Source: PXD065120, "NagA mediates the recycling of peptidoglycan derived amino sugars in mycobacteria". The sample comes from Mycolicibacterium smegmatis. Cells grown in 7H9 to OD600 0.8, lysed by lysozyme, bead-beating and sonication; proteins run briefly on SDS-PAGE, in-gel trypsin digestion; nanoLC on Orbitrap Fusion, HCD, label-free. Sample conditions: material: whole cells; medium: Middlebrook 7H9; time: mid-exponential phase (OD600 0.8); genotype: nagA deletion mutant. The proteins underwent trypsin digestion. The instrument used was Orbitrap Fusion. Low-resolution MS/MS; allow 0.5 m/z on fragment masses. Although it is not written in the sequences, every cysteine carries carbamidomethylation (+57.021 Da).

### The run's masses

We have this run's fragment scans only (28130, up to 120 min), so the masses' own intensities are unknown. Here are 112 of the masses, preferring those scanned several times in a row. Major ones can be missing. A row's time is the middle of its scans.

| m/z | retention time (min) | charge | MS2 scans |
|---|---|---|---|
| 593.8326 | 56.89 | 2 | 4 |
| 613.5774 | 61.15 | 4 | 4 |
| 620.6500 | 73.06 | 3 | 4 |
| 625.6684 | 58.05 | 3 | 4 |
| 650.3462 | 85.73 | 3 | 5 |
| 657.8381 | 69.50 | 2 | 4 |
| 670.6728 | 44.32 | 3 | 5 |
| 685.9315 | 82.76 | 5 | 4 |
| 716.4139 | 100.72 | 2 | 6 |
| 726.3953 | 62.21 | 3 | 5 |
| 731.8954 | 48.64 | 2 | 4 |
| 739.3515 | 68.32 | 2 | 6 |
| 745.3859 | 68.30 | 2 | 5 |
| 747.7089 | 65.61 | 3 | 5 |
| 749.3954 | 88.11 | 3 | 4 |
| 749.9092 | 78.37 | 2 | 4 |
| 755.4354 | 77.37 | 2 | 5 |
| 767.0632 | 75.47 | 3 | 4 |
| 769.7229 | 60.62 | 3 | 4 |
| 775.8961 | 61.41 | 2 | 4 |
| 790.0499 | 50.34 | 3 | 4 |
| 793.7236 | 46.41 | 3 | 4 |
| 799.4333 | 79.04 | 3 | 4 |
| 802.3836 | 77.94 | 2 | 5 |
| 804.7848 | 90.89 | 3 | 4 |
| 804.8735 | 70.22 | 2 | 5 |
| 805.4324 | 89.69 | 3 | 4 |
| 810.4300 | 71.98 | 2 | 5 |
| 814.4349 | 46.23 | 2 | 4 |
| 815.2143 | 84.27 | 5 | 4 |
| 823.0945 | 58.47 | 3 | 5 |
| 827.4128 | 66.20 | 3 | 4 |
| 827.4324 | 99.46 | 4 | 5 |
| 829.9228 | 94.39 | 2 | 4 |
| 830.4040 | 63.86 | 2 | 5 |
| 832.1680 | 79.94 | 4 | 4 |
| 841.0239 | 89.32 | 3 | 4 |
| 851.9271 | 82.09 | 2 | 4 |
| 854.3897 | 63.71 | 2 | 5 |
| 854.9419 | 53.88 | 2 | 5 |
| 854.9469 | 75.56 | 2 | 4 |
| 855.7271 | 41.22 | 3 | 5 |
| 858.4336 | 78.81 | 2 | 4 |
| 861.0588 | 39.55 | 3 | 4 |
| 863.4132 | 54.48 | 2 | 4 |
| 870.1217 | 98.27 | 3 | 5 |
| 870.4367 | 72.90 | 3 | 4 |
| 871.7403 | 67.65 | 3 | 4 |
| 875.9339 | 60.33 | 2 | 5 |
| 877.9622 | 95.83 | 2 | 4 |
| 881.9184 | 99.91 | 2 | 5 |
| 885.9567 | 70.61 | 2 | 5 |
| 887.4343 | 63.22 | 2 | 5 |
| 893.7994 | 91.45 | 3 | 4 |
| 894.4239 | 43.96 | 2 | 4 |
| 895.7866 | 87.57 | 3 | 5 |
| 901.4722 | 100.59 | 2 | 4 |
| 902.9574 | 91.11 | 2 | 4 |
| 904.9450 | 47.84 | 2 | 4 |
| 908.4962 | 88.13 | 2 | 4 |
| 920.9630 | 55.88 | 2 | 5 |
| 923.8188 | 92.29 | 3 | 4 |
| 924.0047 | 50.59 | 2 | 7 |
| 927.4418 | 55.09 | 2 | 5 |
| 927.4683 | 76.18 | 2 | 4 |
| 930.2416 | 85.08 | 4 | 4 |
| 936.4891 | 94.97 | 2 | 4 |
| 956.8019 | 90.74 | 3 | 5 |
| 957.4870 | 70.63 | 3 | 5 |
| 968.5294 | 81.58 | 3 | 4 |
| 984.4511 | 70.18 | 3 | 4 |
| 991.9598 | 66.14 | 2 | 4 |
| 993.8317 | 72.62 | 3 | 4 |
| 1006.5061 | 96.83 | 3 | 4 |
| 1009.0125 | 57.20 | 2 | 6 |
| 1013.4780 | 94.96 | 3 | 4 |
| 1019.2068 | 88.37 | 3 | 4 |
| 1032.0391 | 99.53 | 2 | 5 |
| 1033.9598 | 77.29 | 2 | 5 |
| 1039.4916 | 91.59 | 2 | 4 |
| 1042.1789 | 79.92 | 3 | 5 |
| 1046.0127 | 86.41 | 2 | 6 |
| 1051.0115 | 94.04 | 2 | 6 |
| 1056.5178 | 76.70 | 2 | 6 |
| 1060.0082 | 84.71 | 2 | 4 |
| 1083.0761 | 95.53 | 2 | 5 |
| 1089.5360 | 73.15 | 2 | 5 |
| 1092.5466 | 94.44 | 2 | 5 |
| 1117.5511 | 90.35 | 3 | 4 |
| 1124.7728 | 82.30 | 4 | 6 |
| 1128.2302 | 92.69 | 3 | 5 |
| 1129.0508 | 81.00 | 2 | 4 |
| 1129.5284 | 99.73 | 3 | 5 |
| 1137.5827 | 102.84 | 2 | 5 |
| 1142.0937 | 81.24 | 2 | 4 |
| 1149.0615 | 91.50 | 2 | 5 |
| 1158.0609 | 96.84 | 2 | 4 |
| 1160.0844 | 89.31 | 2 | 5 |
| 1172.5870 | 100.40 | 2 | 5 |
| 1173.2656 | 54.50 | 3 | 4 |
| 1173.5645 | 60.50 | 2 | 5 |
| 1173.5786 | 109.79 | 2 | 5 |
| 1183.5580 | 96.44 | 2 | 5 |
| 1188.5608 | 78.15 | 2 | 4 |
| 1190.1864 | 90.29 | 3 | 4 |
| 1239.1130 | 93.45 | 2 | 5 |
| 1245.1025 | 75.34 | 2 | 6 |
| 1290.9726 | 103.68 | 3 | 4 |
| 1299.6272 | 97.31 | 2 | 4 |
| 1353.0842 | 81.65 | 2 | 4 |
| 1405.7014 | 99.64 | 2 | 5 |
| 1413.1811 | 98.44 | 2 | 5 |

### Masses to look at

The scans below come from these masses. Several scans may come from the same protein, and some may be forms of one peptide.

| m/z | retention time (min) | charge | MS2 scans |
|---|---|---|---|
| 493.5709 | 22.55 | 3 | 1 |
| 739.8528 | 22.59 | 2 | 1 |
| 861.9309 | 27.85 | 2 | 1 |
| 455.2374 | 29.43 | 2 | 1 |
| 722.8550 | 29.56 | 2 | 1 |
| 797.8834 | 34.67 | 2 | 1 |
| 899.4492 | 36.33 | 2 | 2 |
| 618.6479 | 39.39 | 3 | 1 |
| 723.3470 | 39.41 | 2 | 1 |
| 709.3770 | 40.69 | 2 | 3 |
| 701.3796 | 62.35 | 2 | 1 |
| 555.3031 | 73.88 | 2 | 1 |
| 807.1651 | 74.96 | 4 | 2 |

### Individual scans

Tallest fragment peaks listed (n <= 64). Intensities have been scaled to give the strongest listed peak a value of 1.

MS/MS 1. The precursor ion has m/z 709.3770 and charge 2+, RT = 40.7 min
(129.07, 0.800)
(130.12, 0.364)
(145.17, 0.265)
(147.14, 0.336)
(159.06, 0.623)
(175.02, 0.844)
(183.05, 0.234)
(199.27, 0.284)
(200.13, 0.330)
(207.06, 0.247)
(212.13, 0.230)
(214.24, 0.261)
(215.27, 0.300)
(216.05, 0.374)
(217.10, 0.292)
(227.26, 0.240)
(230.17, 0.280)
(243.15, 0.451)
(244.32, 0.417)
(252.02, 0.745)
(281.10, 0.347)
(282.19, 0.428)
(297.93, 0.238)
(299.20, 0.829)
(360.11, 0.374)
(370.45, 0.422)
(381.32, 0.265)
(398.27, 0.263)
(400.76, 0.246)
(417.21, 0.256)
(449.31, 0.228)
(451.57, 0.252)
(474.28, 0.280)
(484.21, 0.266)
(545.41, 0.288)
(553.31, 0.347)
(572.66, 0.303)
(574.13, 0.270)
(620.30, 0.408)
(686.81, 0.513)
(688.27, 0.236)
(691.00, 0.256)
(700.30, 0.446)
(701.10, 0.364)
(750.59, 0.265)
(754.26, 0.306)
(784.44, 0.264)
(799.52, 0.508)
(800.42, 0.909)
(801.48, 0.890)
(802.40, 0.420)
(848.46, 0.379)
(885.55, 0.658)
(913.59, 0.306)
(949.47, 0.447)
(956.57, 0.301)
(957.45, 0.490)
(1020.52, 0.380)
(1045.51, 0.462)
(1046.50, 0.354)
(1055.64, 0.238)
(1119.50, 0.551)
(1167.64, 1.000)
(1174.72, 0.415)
Suggested sequence: QAVVATEVAQM[+15.9949]VR
Chance of being right: 0.99
Annotated peaks: 175.02 (y1), 183.05 (b2-NH3), 200.13 (b2), 282.19 (b3-NH3), 299.20 (b3), 360.11 (y6++), 381.32 (b4-NH3), 398.27 (b4), 620.30 (y5), 700.30 (precursor-H2O++), 848.46 (y7), 949.47 (y8), 1020.52 (y9), 1119.50 (y10)

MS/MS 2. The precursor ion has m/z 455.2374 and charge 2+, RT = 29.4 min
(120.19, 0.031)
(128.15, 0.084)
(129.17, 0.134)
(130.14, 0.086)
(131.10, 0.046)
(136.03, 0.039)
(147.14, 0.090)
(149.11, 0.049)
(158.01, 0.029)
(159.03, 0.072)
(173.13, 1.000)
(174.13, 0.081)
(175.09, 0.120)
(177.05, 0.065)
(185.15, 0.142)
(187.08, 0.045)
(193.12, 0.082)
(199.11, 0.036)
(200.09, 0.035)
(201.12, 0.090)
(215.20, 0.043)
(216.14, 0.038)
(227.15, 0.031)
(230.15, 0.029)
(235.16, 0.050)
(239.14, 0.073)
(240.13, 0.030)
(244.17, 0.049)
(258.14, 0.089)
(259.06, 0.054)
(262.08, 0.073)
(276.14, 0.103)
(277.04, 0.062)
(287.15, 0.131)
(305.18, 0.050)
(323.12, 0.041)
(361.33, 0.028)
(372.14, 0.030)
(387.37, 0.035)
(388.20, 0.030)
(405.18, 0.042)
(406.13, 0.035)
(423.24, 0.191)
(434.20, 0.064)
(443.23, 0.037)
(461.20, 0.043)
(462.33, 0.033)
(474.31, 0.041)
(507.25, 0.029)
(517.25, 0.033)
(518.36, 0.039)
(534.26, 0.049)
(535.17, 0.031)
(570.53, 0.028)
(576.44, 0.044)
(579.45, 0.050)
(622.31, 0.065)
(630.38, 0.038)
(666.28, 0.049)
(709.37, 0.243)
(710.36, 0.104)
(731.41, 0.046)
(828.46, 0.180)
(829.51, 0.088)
Suggested sequence: SISAQFEK
Chance of being right: 0.98
Annotated peaks: 120.19 (Imm-F), 129.17 (y1-H2O), 147.14 (y1), 173.13 (a2), 201.12 (b2), 258.14 (y2-H2O), 276.14 (y2), 405.18 (y3-H2O), 423.24 (y3), 534.26 (y4-NH3), 622.31 (y5), 709.37 (y6), 710.36 (y6 iso1)

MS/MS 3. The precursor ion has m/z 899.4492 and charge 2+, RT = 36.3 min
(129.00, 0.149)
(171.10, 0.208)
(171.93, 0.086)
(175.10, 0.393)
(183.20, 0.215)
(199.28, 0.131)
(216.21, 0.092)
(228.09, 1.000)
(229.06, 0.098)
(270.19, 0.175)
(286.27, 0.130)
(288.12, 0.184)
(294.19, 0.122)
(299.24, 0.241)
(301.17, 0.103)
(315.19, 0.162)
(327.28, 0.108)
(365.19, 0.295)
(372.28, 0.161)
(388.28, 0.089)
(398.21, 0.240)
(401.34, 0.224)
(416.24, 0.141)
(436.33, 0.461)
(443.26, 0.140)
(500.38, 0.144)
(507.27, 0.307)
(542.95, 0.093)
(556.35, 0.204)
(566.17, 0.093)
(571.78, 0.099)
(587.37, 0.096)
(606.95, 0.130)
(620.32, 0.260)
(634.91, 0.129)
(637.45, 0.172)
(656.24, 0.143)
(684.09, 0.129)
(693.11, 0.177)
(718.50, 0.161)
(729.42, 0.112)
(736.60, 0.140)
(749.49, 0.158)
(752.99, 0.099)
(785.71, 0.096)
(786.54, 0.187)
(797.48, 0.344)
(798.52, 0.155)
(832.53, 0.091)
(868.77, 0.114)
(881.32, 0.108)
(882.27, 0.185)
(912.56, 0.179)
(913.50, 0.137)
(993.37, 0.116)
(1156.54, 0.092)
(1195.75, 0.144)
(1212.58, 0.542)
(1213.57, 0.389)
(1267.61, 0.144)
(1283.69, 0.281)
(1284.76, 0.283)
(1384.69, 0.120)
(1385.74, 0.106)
Suggested sequence: GAVVSTAGNEDCHVILR
Chance of being right: 0.99
Annotated peaks: 129.00 (b2), 175.10 (y1), 228.09 (b3), 270.19 (y2-H2O), 288.12 (y2), 299.24 (a4), 327.28 (b4), 401.34 (y3), 500.38 (y4), 606.95 (y10++), 637.45 (y5), 693.11 (y12++), 729.42 (a9), 736.60 (y13++), 797.48 (y6), 798.52 (y6 iso1), 912.56 (y7), 1212.58 (y10), 1213.57 (y10 iso1), 1283.69 (y11), 1284.76 (y11 iso1), 1384.69 (y12), 1385.74 (y12 iso1)

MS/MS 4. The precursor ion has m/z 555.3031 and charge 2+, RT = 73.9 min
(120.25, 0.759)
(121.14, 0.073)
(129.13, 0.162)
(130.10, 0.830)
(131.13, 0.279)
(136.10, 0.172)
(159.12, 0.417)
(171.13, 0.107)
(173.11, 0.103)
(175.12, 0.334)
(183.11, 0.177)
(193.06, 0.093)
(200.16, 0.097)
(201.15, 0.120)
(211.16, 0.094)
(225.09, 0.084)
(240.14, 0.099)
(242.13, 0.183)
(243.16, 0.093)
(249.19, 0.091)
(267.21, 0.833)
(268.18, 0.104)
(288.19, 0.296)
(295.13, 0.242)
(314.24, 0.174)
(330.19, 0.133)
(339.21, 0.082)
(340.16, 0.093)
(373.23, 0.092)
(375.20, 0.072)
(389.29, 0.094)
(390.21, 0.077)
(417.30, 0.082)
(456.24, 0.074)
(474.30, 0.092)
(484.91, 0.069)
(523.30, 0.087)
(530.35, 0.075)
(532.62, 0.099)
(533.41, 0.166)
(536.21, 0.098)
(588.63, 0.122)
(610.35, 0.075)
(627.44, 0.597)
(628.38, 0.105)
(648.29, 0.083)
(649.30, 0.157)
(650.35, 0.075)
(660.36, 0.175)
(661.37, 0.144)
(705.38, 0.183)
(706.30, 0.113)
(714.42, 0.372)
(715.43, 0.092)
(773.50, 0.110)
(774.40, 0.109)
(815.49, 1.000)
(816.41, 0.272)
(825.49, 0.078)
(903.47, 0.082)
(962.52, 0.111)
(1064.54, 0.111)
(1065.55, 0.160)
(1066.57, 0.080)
Suggested sequence: FFTSPIELR
Chance of being right: 0.99
Annotated peaks: 175.12 (y1), 267.21 (a2), 288.19 (y2), 295.13 (b2), 314.24 (y5++), 417.30 (y3), 530.35 (y4), 610.35 (y5-NH3), 627.44 (y5), 628.38 (y5 iso1), 714.42 (y6), 715.43 (y6 iso1), 815.49 (y7), 816.41 (y7 iso1), 962.52 (y8)

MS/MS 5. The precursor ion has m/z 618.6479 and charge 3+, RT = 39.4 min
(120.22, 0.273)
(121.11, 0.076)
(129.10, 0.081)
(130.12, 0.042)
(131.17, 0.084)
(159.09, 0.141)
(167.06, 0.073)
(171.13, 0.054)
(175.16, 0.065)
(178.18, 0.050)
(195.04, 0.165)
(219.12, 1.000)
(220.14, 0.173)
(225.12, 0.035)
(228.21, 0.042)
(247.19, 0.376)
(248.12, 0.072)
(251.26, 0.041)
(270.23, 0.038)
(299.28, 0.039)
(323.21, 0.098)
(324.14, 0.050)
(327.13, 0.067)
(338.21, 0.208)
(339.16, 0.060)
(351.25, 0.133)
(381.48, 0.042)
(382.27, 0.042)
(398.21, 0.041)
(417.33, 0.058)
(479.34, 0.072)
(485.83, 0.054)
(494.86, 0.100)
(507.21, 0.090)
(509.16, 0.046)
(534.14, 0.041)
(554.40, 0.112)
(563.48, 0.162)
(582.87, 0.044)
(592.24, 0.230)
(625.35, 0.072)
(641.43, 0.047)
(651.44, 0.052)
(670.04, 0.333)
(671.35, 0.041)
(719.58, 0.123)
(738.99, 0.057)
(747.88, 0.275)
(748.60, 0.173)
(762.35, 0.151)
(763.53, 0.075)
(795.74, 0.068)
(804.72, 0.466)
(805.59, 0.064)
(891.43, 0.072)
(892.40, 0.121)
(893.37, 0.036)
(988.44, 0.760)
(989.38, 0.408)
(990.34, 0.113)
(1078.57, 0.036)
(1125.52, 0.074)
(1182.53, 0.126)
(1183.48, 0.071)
Suggested sequence: FVLGVGVGHPEHTGEYR
Chance of being right: 0.99
Annotated peaks: 175.16 (y1), 219.12 (a2), 247.19 (b2), 338.21 (y2), 417.33 (b4), 485.83 (y8-H2O++), 494.86 (y8++), 507.21 (y4-NH3), 554.40 (y9-H2O++), 563.48 (y9++), 582.87 (y10-H2O++), 592.24 (y10++), 625.35 (y5), 641.43 (y11++), 670.04 (y12++), 719.58 (y13++), 738.99 (y14-H2O++), 747.88 (y14++), 762.35 (y6), 763.53 (y6 iso1), 804.72 (y15++), 891.43 (y7), 988.44 (y8), 989.38 (y8 iso1), 1125.52 (y9), 1182.53 (y10), 1183.48 (y10 iso1)

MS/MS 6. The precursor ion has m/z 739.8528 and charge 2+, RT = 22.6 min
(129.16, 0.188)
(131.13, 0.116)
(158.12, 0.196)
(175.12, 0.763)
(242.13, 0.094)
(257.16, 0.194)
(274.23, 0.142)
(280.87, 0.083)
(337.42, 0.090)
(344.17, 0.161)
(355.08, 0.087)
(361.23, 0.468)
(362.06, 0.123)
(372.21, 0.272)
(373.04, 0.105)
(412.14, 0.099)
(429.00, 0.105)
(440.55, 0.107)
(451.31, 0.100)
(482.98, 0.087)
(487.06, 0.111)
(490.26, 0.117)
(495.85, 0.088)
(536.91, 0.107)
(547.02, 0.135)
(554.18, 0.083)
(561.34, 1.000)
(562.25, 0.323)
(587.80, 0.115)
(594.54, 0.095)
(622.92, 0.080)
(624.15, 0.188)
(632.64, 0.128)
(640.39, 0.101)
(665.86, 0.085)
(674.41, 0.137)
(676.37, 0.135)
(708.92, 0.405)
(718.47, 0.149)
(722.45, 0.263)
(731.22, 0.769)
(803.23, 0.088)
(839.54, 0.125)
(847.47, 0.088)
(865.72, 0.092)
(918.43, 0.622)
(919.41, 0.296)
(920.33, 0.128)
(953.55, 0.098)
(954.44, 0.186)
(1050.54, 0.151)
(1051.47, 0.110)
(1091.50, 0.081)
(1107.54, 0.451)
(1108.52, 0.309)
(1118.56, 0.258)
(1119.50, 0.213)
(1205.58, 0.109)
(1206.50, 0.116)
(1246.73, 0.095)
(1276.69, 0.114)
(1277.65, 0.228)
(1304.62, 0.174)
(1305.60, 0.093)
Suggested sequence: GGTRGPNYDAESVR
Chance of being right: 0.99
Annotated peaks: 158.12 (y1-NH3), 175.12 (y1), 257.16 (y2-NH3), 274.23 (y2), 344.17 (a4 or y3-NH3), 361.23 (y3), 362.06 (y3 iso1), 372.21 (b4), 412.14 (b5-NH3), 490.26 (y4), 561.34 (y5), 562.25 (y5 iso1), 640.39 (b7), 676.37 (y6), 731.22 (precursor-H2O++), 839.54 (y7), 918.43 (b9), 919.41 (b9 iso1), 953.55 (y8), 1050.54 (y9), 1051.47 (y9 iso1), 1107.54 (y10), 1108.52 (y10 iso1), 1118.56 (b11), 1119.50 (b11 iso1), 1205.58 (b12), 1304.62 (b13), 1305.60 (b13 iso1)

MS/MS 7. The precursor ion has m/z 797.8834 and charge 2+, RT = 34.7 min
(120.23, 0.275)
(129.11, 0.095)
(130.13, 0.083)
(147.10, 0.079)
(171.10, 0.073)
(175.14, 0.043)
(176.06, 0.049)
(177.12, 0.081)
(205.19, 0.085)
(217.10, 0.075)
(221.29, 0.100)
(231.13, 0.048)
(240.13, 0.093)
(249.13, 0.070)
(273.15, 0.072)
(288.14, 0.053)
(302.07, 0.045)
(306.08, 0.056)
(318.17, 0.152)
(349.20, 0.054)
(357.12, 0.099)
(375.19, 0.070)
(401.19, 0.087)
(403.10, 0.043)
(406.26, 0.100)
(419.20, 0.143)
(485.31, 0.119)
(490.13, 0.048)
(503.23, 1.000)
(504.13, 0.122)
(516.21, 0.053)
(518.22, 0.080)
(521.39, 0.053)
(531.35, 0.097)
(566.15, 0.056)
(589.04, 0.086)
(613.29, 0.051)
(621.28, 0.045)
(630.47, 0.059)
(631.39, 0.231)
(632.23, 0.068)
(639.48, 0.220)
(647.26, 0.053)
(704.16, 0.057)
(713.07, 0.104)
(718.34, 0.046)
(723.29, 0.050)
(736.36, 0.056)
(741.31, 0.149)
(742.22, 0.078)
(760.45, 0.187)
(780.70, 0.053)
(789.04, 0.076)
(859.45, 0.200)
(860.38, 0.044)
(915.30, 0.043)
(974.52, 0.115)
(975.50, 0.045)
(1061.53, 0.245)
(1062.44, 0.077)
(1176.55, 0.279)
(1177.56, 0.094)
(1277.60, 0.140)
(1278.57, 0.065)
Suggested sequence: LGFTDSDVEKPGSDK
Chance of being right: 0.99
Annotated peaks: 120.23 (Imm-F), 129.11 (y1-H2O), 147.10 (y1), 171.10 (b2), 318.17 (b3), 349.20 (y3), 401.19 (b4-H2O), 406.26 (y4), 419.20 (b4), 485.31 (y5-H2O), 503.23 (y5), 504.13 (y5 iso1), 516.21 (b5-H2O), 531.35 (y10++), 589.04 (y11++), 613.29 (y6-H2O), 621.28 (b6), 631.39 (y6), 632.23 (y6 iso1), 639.48 (y12++), 713.07 (y13++), 718.34 (b7-H2O), 736.36 (b7), 741.31 (y14++), 760.45 (y7), 789.04 (precursor-H2O++), 859.45 (y8), 860.38 (y8 iso1), 974.52 (y9), 975.50 (y9 iso1), 1061.53 (y10), 1062.44 (y10 iso1), 1176.55 (y11), 1177.56 (y11 iso1), 1277.60 (y12), 1278.57 (y12 iso1)

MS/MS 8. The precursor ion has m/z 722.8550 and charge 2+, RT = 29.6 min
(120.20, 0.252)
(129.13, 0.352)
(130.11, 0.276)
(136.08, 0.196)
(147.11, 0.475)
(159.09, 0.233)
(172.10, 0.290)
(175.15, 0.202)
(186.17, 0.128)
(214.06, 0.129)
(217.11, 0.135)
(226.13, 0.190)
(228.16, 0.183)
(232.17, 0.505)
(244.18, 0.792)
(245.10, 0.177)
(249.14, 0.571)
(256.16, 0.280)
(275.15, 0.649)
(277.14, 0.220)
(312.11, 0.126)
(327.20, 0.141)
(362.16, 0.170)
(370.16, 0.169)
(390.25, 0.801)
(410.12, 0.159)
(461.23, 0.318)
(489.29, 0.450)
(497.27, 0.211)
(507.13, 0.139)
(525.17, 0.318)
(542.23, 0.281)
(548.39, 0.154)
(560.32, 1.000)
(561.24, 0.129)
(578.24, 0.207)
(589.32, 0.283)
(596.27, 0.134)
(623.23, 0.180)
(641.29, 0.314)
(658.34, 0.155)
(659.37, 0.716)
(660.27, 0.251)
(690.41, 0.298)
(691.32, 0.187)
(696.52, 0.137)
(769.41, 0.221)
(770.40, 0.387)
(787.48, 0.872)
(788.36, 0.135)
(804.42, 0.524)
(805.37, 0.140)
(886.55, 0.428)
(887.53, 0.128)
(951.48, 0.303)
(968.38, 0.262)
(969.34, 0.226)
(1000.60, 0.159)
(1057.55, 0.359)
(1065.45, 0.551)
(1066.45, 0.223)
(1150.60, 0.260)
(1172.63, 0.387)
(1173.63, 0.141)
Suggested sequence: NGTDGNVQVAVDGAK
Chance of being right: 0.99
Annotated peaks: 129.13 (y1-H2O), 147.11 (y1), 172.10 (b2), 256.16 (b3-NH3), 275.15 (y3), 370.16 (b4-H2O), 390.25 (y4), 489.29 (y5), 542.23 (b6-NH3), 560.32 (y6), 561.24 (y6 iso1), 641.29 (b7-NH3), 658.34 (b7), 659.37 (y7), 660.27 (y7 iso1), 769.41 (y8-H2O or b8-NH3), 787.48 (y8), 788.36 (y8 iso1), 886.55 (y9), 887.53 (y9 iso1), 1000.60 (y10), 1057.55 (y11), 1172.63 (y12), 1173.63 (y12 iso1)

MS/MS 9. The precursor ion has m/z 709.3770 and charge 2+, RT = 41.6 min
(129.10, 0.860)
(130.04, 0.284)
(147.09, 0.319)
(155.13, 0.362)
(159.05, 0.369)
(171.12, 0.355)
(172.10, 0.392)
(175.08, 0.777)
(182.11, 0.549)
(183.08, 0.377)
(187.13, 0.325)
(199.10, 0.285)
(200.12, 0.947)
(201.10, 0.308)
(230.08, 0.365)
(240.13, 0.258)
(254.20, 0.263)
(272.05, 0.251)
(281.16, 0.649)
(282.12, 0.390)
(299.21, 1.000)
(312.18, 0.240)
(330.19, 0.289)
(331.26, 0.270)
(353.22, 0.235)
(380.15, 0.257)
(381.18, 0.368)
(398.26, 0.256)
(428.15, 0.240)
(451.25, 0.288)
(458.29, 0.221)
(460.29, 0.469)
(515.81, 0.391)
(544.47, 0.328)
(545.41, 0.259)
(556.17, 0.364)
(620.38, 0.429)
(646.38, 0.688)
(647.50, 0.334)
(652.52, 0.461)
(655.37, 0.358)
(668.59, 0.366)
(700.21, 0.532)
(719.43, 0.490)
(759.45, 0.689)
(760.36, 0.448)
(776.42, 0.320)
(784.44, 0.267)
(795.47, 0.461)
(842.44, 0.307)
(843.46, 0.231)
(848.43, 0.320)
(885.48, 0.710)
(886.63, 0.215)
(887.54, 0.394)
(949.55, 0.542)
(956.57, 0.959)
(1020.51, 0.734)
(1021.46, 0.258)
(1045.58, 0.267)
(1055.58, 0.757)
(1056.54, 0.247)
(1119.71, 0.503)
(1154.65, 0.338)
The same precursor as scan 1. Shared peaks include scan 1's b3, b4, y1, y5, y7, y8, y9 and y10.
Suggested sequence: QAVVATEVAQM[+15.9949]VR
Chance of being right: 0.99
Annotated peaks: 172.10 (a2), 175.08 (y1), 182.11 (b2-H2O), 200.12 (b2), 281.16 (b3-H2O), 299.21 (b3), 380.15 (b4-H2O), 398.26 (b4), 451.25 (b5-H2O), 620.38 (y5), 700.21 (precursor-H2O++), 719.43 (y6), 848.43 (y7), 949.55 (y8), 1020.51 (y9), 1021.46 (y9 iso1), 1119.71 (y10)

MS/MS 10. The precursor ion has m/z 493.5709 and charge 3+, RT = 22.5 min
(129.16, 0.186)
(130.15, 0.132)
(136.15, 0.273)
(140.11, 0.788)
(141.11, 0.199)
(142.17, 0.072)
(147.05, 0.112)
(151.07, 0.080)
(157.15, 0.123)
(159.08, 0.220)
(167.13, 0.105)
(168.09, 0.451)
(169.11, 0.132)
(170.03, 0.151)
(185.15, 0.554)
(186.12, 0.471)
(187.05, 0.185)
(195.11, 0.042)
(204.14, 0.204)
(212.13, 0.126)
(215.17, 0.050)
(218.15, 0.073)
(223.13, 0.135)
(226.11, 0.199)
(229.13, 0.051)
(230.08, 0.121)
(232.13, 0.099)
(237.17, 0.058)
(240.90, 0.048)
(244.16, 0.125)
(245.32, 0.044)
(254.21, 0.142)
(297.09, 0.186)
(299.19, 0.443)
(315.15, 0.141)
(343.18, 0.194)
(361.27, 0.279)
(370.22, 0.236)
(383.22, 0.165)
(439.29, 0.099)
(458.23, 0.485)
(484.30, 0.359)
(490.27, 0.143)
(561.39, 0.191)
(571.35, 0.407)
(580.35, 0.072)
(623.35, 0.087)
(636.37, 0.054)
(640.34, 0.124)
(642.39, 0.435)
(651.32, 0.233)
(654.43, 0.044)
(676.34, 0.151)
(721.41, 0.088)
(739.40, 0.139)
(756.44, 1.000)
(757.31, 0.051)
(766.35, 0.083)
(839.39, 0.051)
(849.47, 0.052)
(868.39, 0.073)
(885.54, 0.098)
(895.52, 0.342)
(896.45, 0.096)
Same neutral mass as scan 6, in a different charge state and at about the same time. Shared peaks include that scan's b7, y3, y4, y5, y6 and y7.
Suggested sequence: GGTRGPNYDAESVR
Chance of being right: 0.90
Annotated peaks: 136.15 (Imm-Y), 157.15 (y1-H2O), 215.17 (b5++), 343.18 (y3-H2O), 361.27 (y3), 490.27 (y4), 561.39 (y5), 640.34 (b7), 676.34 (y6), 839.39 (y7)

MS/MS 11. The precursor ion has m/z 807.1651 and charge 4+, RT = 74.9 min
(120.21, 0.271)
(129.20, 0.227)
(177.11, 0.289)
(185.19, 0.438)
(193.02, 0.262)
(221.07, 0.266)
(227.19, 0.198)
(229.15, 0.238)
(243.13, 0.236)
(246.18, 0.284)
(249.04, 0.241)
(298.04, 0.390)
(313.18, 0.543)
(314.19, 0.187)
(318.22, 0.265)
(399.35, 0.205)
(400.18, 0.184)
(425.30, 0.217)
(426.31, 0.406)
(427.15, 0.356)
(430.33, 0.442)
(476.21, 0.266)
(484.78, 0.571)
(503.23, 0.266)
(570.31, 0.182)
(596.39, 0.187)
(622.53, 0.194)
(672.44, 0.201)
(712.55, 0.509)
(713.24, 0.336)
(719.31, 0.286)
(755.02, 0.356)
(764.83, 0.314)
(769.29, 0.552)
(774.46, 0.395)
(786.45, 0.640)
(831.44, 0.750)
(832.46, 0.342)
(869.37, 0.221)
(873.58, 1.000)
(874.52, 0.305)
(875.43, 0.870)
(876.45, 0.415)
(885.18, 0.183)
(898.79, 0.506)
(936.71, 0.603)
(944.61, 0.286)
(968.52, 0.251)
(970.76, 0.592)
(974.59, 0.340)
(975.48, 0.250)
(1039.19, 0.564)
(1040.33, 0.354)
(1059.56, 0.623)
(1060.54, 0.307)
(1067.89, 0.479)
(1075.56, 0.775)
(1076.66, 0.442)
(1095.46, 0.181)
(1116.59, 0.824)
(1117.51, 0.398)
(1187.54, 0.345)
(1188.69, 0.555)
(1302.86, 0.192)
Suggested sequence: LGFTDSDVEKPGSDKLIDAVVAHGTAGDIAAR
Chance of being right: 0.90
Annotated peaks: 120.21 (Imm-F), 229.15 (y2-NH3), 246.18 (y2), 318.22 (b3), 430.33 (y4), 484.78 (y10++), 755.02 (y23+++), 769.29 (y16++), 774.46 (y8), 831.44 (y9), 832.46 (y9 iso1), 869.37 (y26+++), 936.71 (y28+++), 968.52 (y10), 1067.89 (y22++)

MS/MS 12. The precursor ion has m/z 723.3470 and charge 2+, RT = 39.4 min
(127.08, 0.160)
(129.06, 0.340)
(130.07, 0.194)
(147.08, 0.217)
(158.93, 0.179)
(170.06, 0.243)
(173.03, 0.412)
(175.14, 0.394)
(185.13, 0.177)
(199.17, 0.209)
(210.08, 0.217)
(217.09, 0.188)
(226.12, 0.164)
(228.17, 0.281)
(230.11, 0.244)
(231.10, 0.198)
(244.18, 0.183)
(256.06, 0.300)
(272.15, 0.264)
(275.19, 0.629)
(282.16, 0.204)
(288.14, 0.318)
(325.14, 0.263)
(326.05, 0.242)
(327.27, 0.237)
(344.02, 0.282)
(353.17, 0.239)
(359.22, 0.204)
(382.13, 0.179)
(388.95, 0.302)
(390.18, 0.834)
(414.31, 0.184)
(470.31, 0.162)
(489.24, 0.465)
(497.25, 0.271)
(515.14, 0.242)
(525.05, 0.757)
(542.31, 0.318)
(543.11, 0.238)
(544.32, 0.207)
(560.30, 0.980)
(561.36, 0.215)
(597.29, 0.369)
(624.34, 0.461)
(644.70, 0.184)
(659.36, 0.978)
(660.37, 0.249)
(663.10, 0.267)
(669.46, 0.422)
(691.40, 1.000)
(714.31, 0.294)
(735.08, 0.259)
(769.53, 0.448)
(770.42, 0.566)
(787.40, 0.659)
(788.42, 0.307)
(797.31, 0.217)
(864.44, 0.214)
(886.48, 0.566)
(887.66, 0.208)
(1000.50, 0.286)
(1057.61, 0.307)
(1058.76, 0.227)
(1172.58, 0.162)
Compared with scan 8, the neutral mass is about 0.98 Da heavier. Shared peaks include scan 8's y5, y6, y7, y8, y9, y10, y11 and y12.
Suggested sequence: N[+0.9840]GTDGNVQVAVDGAK
Chance of being right: 0.98
Annotated peaks: 129.06 (y1-H2O), 147.08 (y1), 173.03 (b2), 256.06 (b3-H2O), 275.19 (y3), 390.18 (y4), 489.24 (y5), 542.31 (y6-H2O or b6-H2O), 560.30 (y6), 561.36 (y6 iso1), 659.36 (y7), 660.37 (y7 iso1), 714.31 (precursor-H2O++), 787.40 (y8), 788.42 (y8 iso1), 886.48 (y9), 887.66 (y9 iso1), 1000.50 (y10), 1057.61 (y11), 1058.76 (y11 iso1), 1172.58 (y12)

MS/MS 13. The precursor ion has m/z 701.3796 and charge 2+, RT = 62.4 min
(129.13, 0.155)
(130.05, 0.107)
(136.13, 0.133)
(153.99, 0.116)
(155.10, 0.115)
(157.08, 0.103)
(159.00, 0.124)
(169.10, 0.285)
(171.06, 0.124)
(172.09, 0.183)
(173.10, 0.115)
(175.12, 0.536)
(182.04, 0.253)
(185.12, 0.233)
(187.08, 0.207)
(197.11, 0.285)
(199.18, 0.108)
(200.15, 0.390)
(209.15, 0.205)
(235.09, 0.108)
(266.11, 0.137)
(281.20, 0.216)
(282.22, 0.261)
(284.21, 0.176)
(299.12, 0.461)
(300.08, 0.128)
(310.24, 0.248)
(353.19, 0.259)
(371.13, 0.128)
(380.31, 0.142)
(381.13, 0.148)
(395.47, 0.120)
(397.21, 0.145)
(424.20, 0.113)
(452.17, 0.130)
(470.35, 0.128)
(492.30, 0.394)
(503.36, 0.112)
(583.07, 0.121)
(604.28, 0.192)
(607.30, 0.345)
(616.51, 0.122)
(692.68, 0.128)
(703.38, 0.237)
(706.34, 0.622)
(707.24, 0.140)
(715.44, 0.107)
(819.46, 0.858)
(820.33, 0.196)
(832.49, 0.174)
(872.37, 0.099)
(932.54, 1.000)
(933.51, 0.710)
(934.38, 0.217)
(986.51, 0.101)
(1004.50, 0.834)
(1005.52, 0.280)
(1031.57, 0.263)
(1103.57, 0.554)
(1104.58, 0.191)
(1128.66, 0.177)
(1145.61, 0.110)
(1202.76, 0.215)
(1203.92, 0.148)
Relative to scan 1, this peptide measures about 15.99 Da lighter. Recurring here: that scan's b2, b3 and y1. Shifted by that mass: scan 1's y5 to 604.28, y7 to 832.49, y8 to 933.51, y9 to 1004.50, y10 to 1103.57.
Suggested sequence: QAVVATEVAQMVR
Chance of being right: 0.99
Annotated peaks: 157.08 (y1-H2O), 172.09 (a2), 175.12 (y1), 182.04 (b2-H2O), 200.15 (b2), 281.20 (b3-H2O), 282.22 (b3-NH3), 299.12 (b3), 380.31 (b4-H2O), 381.13 (b4-NH3), 452.17 (b5-NH3), 604.28 (y5), 703.38 (y6), 832.49 (y7), 933.51 (y8), 934.38 (y8 iso1), 986.51 (y9-H2O), 1004.50 (y9), 1005.52 (y9 iso1), 1103.57 (y10), 1104.58 (y10 iso1), 1128.66 (b11), 1202.76 (y11), 1203.92 (y11 iso1)

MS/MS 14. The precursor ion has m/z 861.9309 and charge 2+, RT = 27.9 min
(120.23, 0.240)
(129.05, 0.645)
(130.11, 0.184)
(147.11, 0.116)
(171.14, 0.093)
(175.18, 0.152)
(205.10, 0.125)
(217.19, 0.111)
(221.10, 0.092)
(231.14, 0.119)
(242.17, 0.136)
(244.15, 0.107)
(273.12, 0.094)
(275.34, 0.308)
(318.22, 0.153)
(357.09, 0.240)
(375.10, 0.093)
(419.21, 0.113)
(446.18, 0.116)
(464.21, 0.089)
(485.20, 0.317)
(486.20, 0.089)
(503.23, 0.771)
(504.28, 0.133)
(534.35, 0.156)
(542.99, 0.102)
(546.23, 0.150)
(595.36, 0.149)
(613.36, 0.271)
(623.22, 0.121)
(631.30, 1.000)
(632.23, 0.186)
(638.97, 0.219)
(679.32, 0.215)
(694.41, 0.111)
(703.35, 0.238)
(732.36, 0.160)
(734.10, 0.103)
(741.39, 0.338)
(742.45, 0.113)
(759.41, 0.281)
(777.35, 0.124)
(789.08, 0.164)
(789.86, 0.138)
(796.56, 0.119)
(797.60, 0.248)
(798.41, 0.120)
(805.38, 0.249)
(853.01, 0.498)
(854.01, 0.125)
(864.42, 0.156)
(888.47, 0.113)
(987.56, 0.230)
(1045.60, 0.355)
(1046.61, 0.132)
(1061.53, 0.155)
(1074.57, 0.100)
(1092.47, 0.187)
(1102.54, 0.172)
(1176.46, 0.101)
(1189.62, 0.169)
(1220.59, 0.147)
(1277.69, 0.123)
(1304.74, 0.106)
Against scan 7, this peptide measures about 128.09 Da heavier. Shared peaks include that scan's y1, y5, y6, y10, y11, y12 and y14++. Moved by the same mass: scan 7's b3 to 446.18 (b4 here), b7 to 864.42 (b8 here).
Suggested sequence: KLGFTDSDVEKPGSDK
Chance of being right: 0.99
Annotated peaks: 120.23 (Imm-F), 129.05 (y1-H2O), 147.11 (y1), 242.17 (b2), 244.15 (y2-H2O), 446.18 (b4), 485.20 (y5-H2O), 486.20 (y5-H2O iso1), 503.23 (y5), 504.28 (y5 iso1), 613.36 (y6-H2O), 631.30 (y6), 632.23 (y6 iso1), 732.36 (b7-NH3), 741.39 (y14++), 789.08 (b15++ or y15-H2O++), 853.01 (precursor-H2O++), 864.42 (b8), 1061.53 (y10), 1074.57 (b10-H2O), 1092.47 (b10), 1176.46 (y11), 1220.59 (b11), 1277.69 (y12)

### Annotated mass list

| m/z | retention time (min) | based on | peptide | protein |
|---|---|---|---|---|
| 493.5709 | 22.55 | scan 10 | GGTRGPNYDAESVR | Phospho-2-dehydro-3-deoxyheptonate aldolase (I7G0N8) |
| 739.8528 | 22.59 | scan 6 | GGTRGPNYDAESVR | Phospho-2-dehydro-3-deoxyheptonate aldolase (I7G0N8) |
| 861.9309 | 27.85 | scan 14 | KLGFTDSDVEKPGSDK | Luciferase-like domain-containing protein (A0QSK7) |
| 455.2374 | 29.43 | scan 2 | SISAQFEK | ferredoxin--NADP(+) reductase (A4ZHS2) |
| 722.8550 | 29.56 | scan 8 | NGTDGNVQVAVDGAK | Phospho-2-dehydro-3-deoxyheptonate aldolase (I7G0N8) |
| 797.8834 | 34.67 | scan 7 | LGFTDSDVEKPGSDK | Luciferase-like domain-containing protein (A0QSK7) |
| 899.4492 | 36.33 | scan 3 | GAVVSTAGNEDCHVILR | Phospho-2-dehydro-3-deoxyheptonate aldolase (I7G0N8) |
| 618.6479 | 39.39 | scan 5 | FVLGVGVGHPEHTGEYR | Luciferase-like domain-containing protein (A0QSK7) |
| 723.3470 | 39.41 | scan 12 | N[+0.9840]GTDGNVQVAVDGAK | Phospho-2-dehydro-3-deoxyheptonate aldolase (I7G0N8) |
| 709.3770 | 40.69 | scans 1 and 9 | QAVVATEVAQM[+15.9949]VR | Phospho-2-dehydro-3-deoxyheptonate aldolase (I7G0N8) |
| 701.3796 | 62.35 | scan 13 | QAVVATEVAQMVR | Phospho-2-dehydro-3-deoxyheptonate aldolase (I7G0N8) |
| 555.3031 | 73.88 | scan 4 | FFTSPIELR | ferredoxin--NADP(+) reductase (A4ZHS2) |
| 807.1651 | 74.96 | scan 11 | LGFTDSDVEKPGSDKLIDAVVAHGTAGDIAAR | Luciferase-like domain-containing protein (A0QSK7) |

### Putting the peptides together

- Scans 1, 3, 6, 8, 9, 10, 12 and 13: 4 peptides of Phospho-2-dehydro-3-deoxyheptonate aldolase (MSMEI_2729, I7G0N8). These scans cover residues 194-208, 225-255 and 286-298 of its 350 residues.
- Scans 2 and 4: 2 peptides of ferredoxin--NADP(+) reductase (MSMEG2086, A4ZHS2). These scans cover residues 75-82 and 287-295 of its 468 residues.
- Scans 5, 7, 11 and 14: 4 peptides of Luciferase-like domain-containing protein (MSMEG_1513, A0QSK7). These scans cover residues 93-109 and 213-245 of its 283 residues.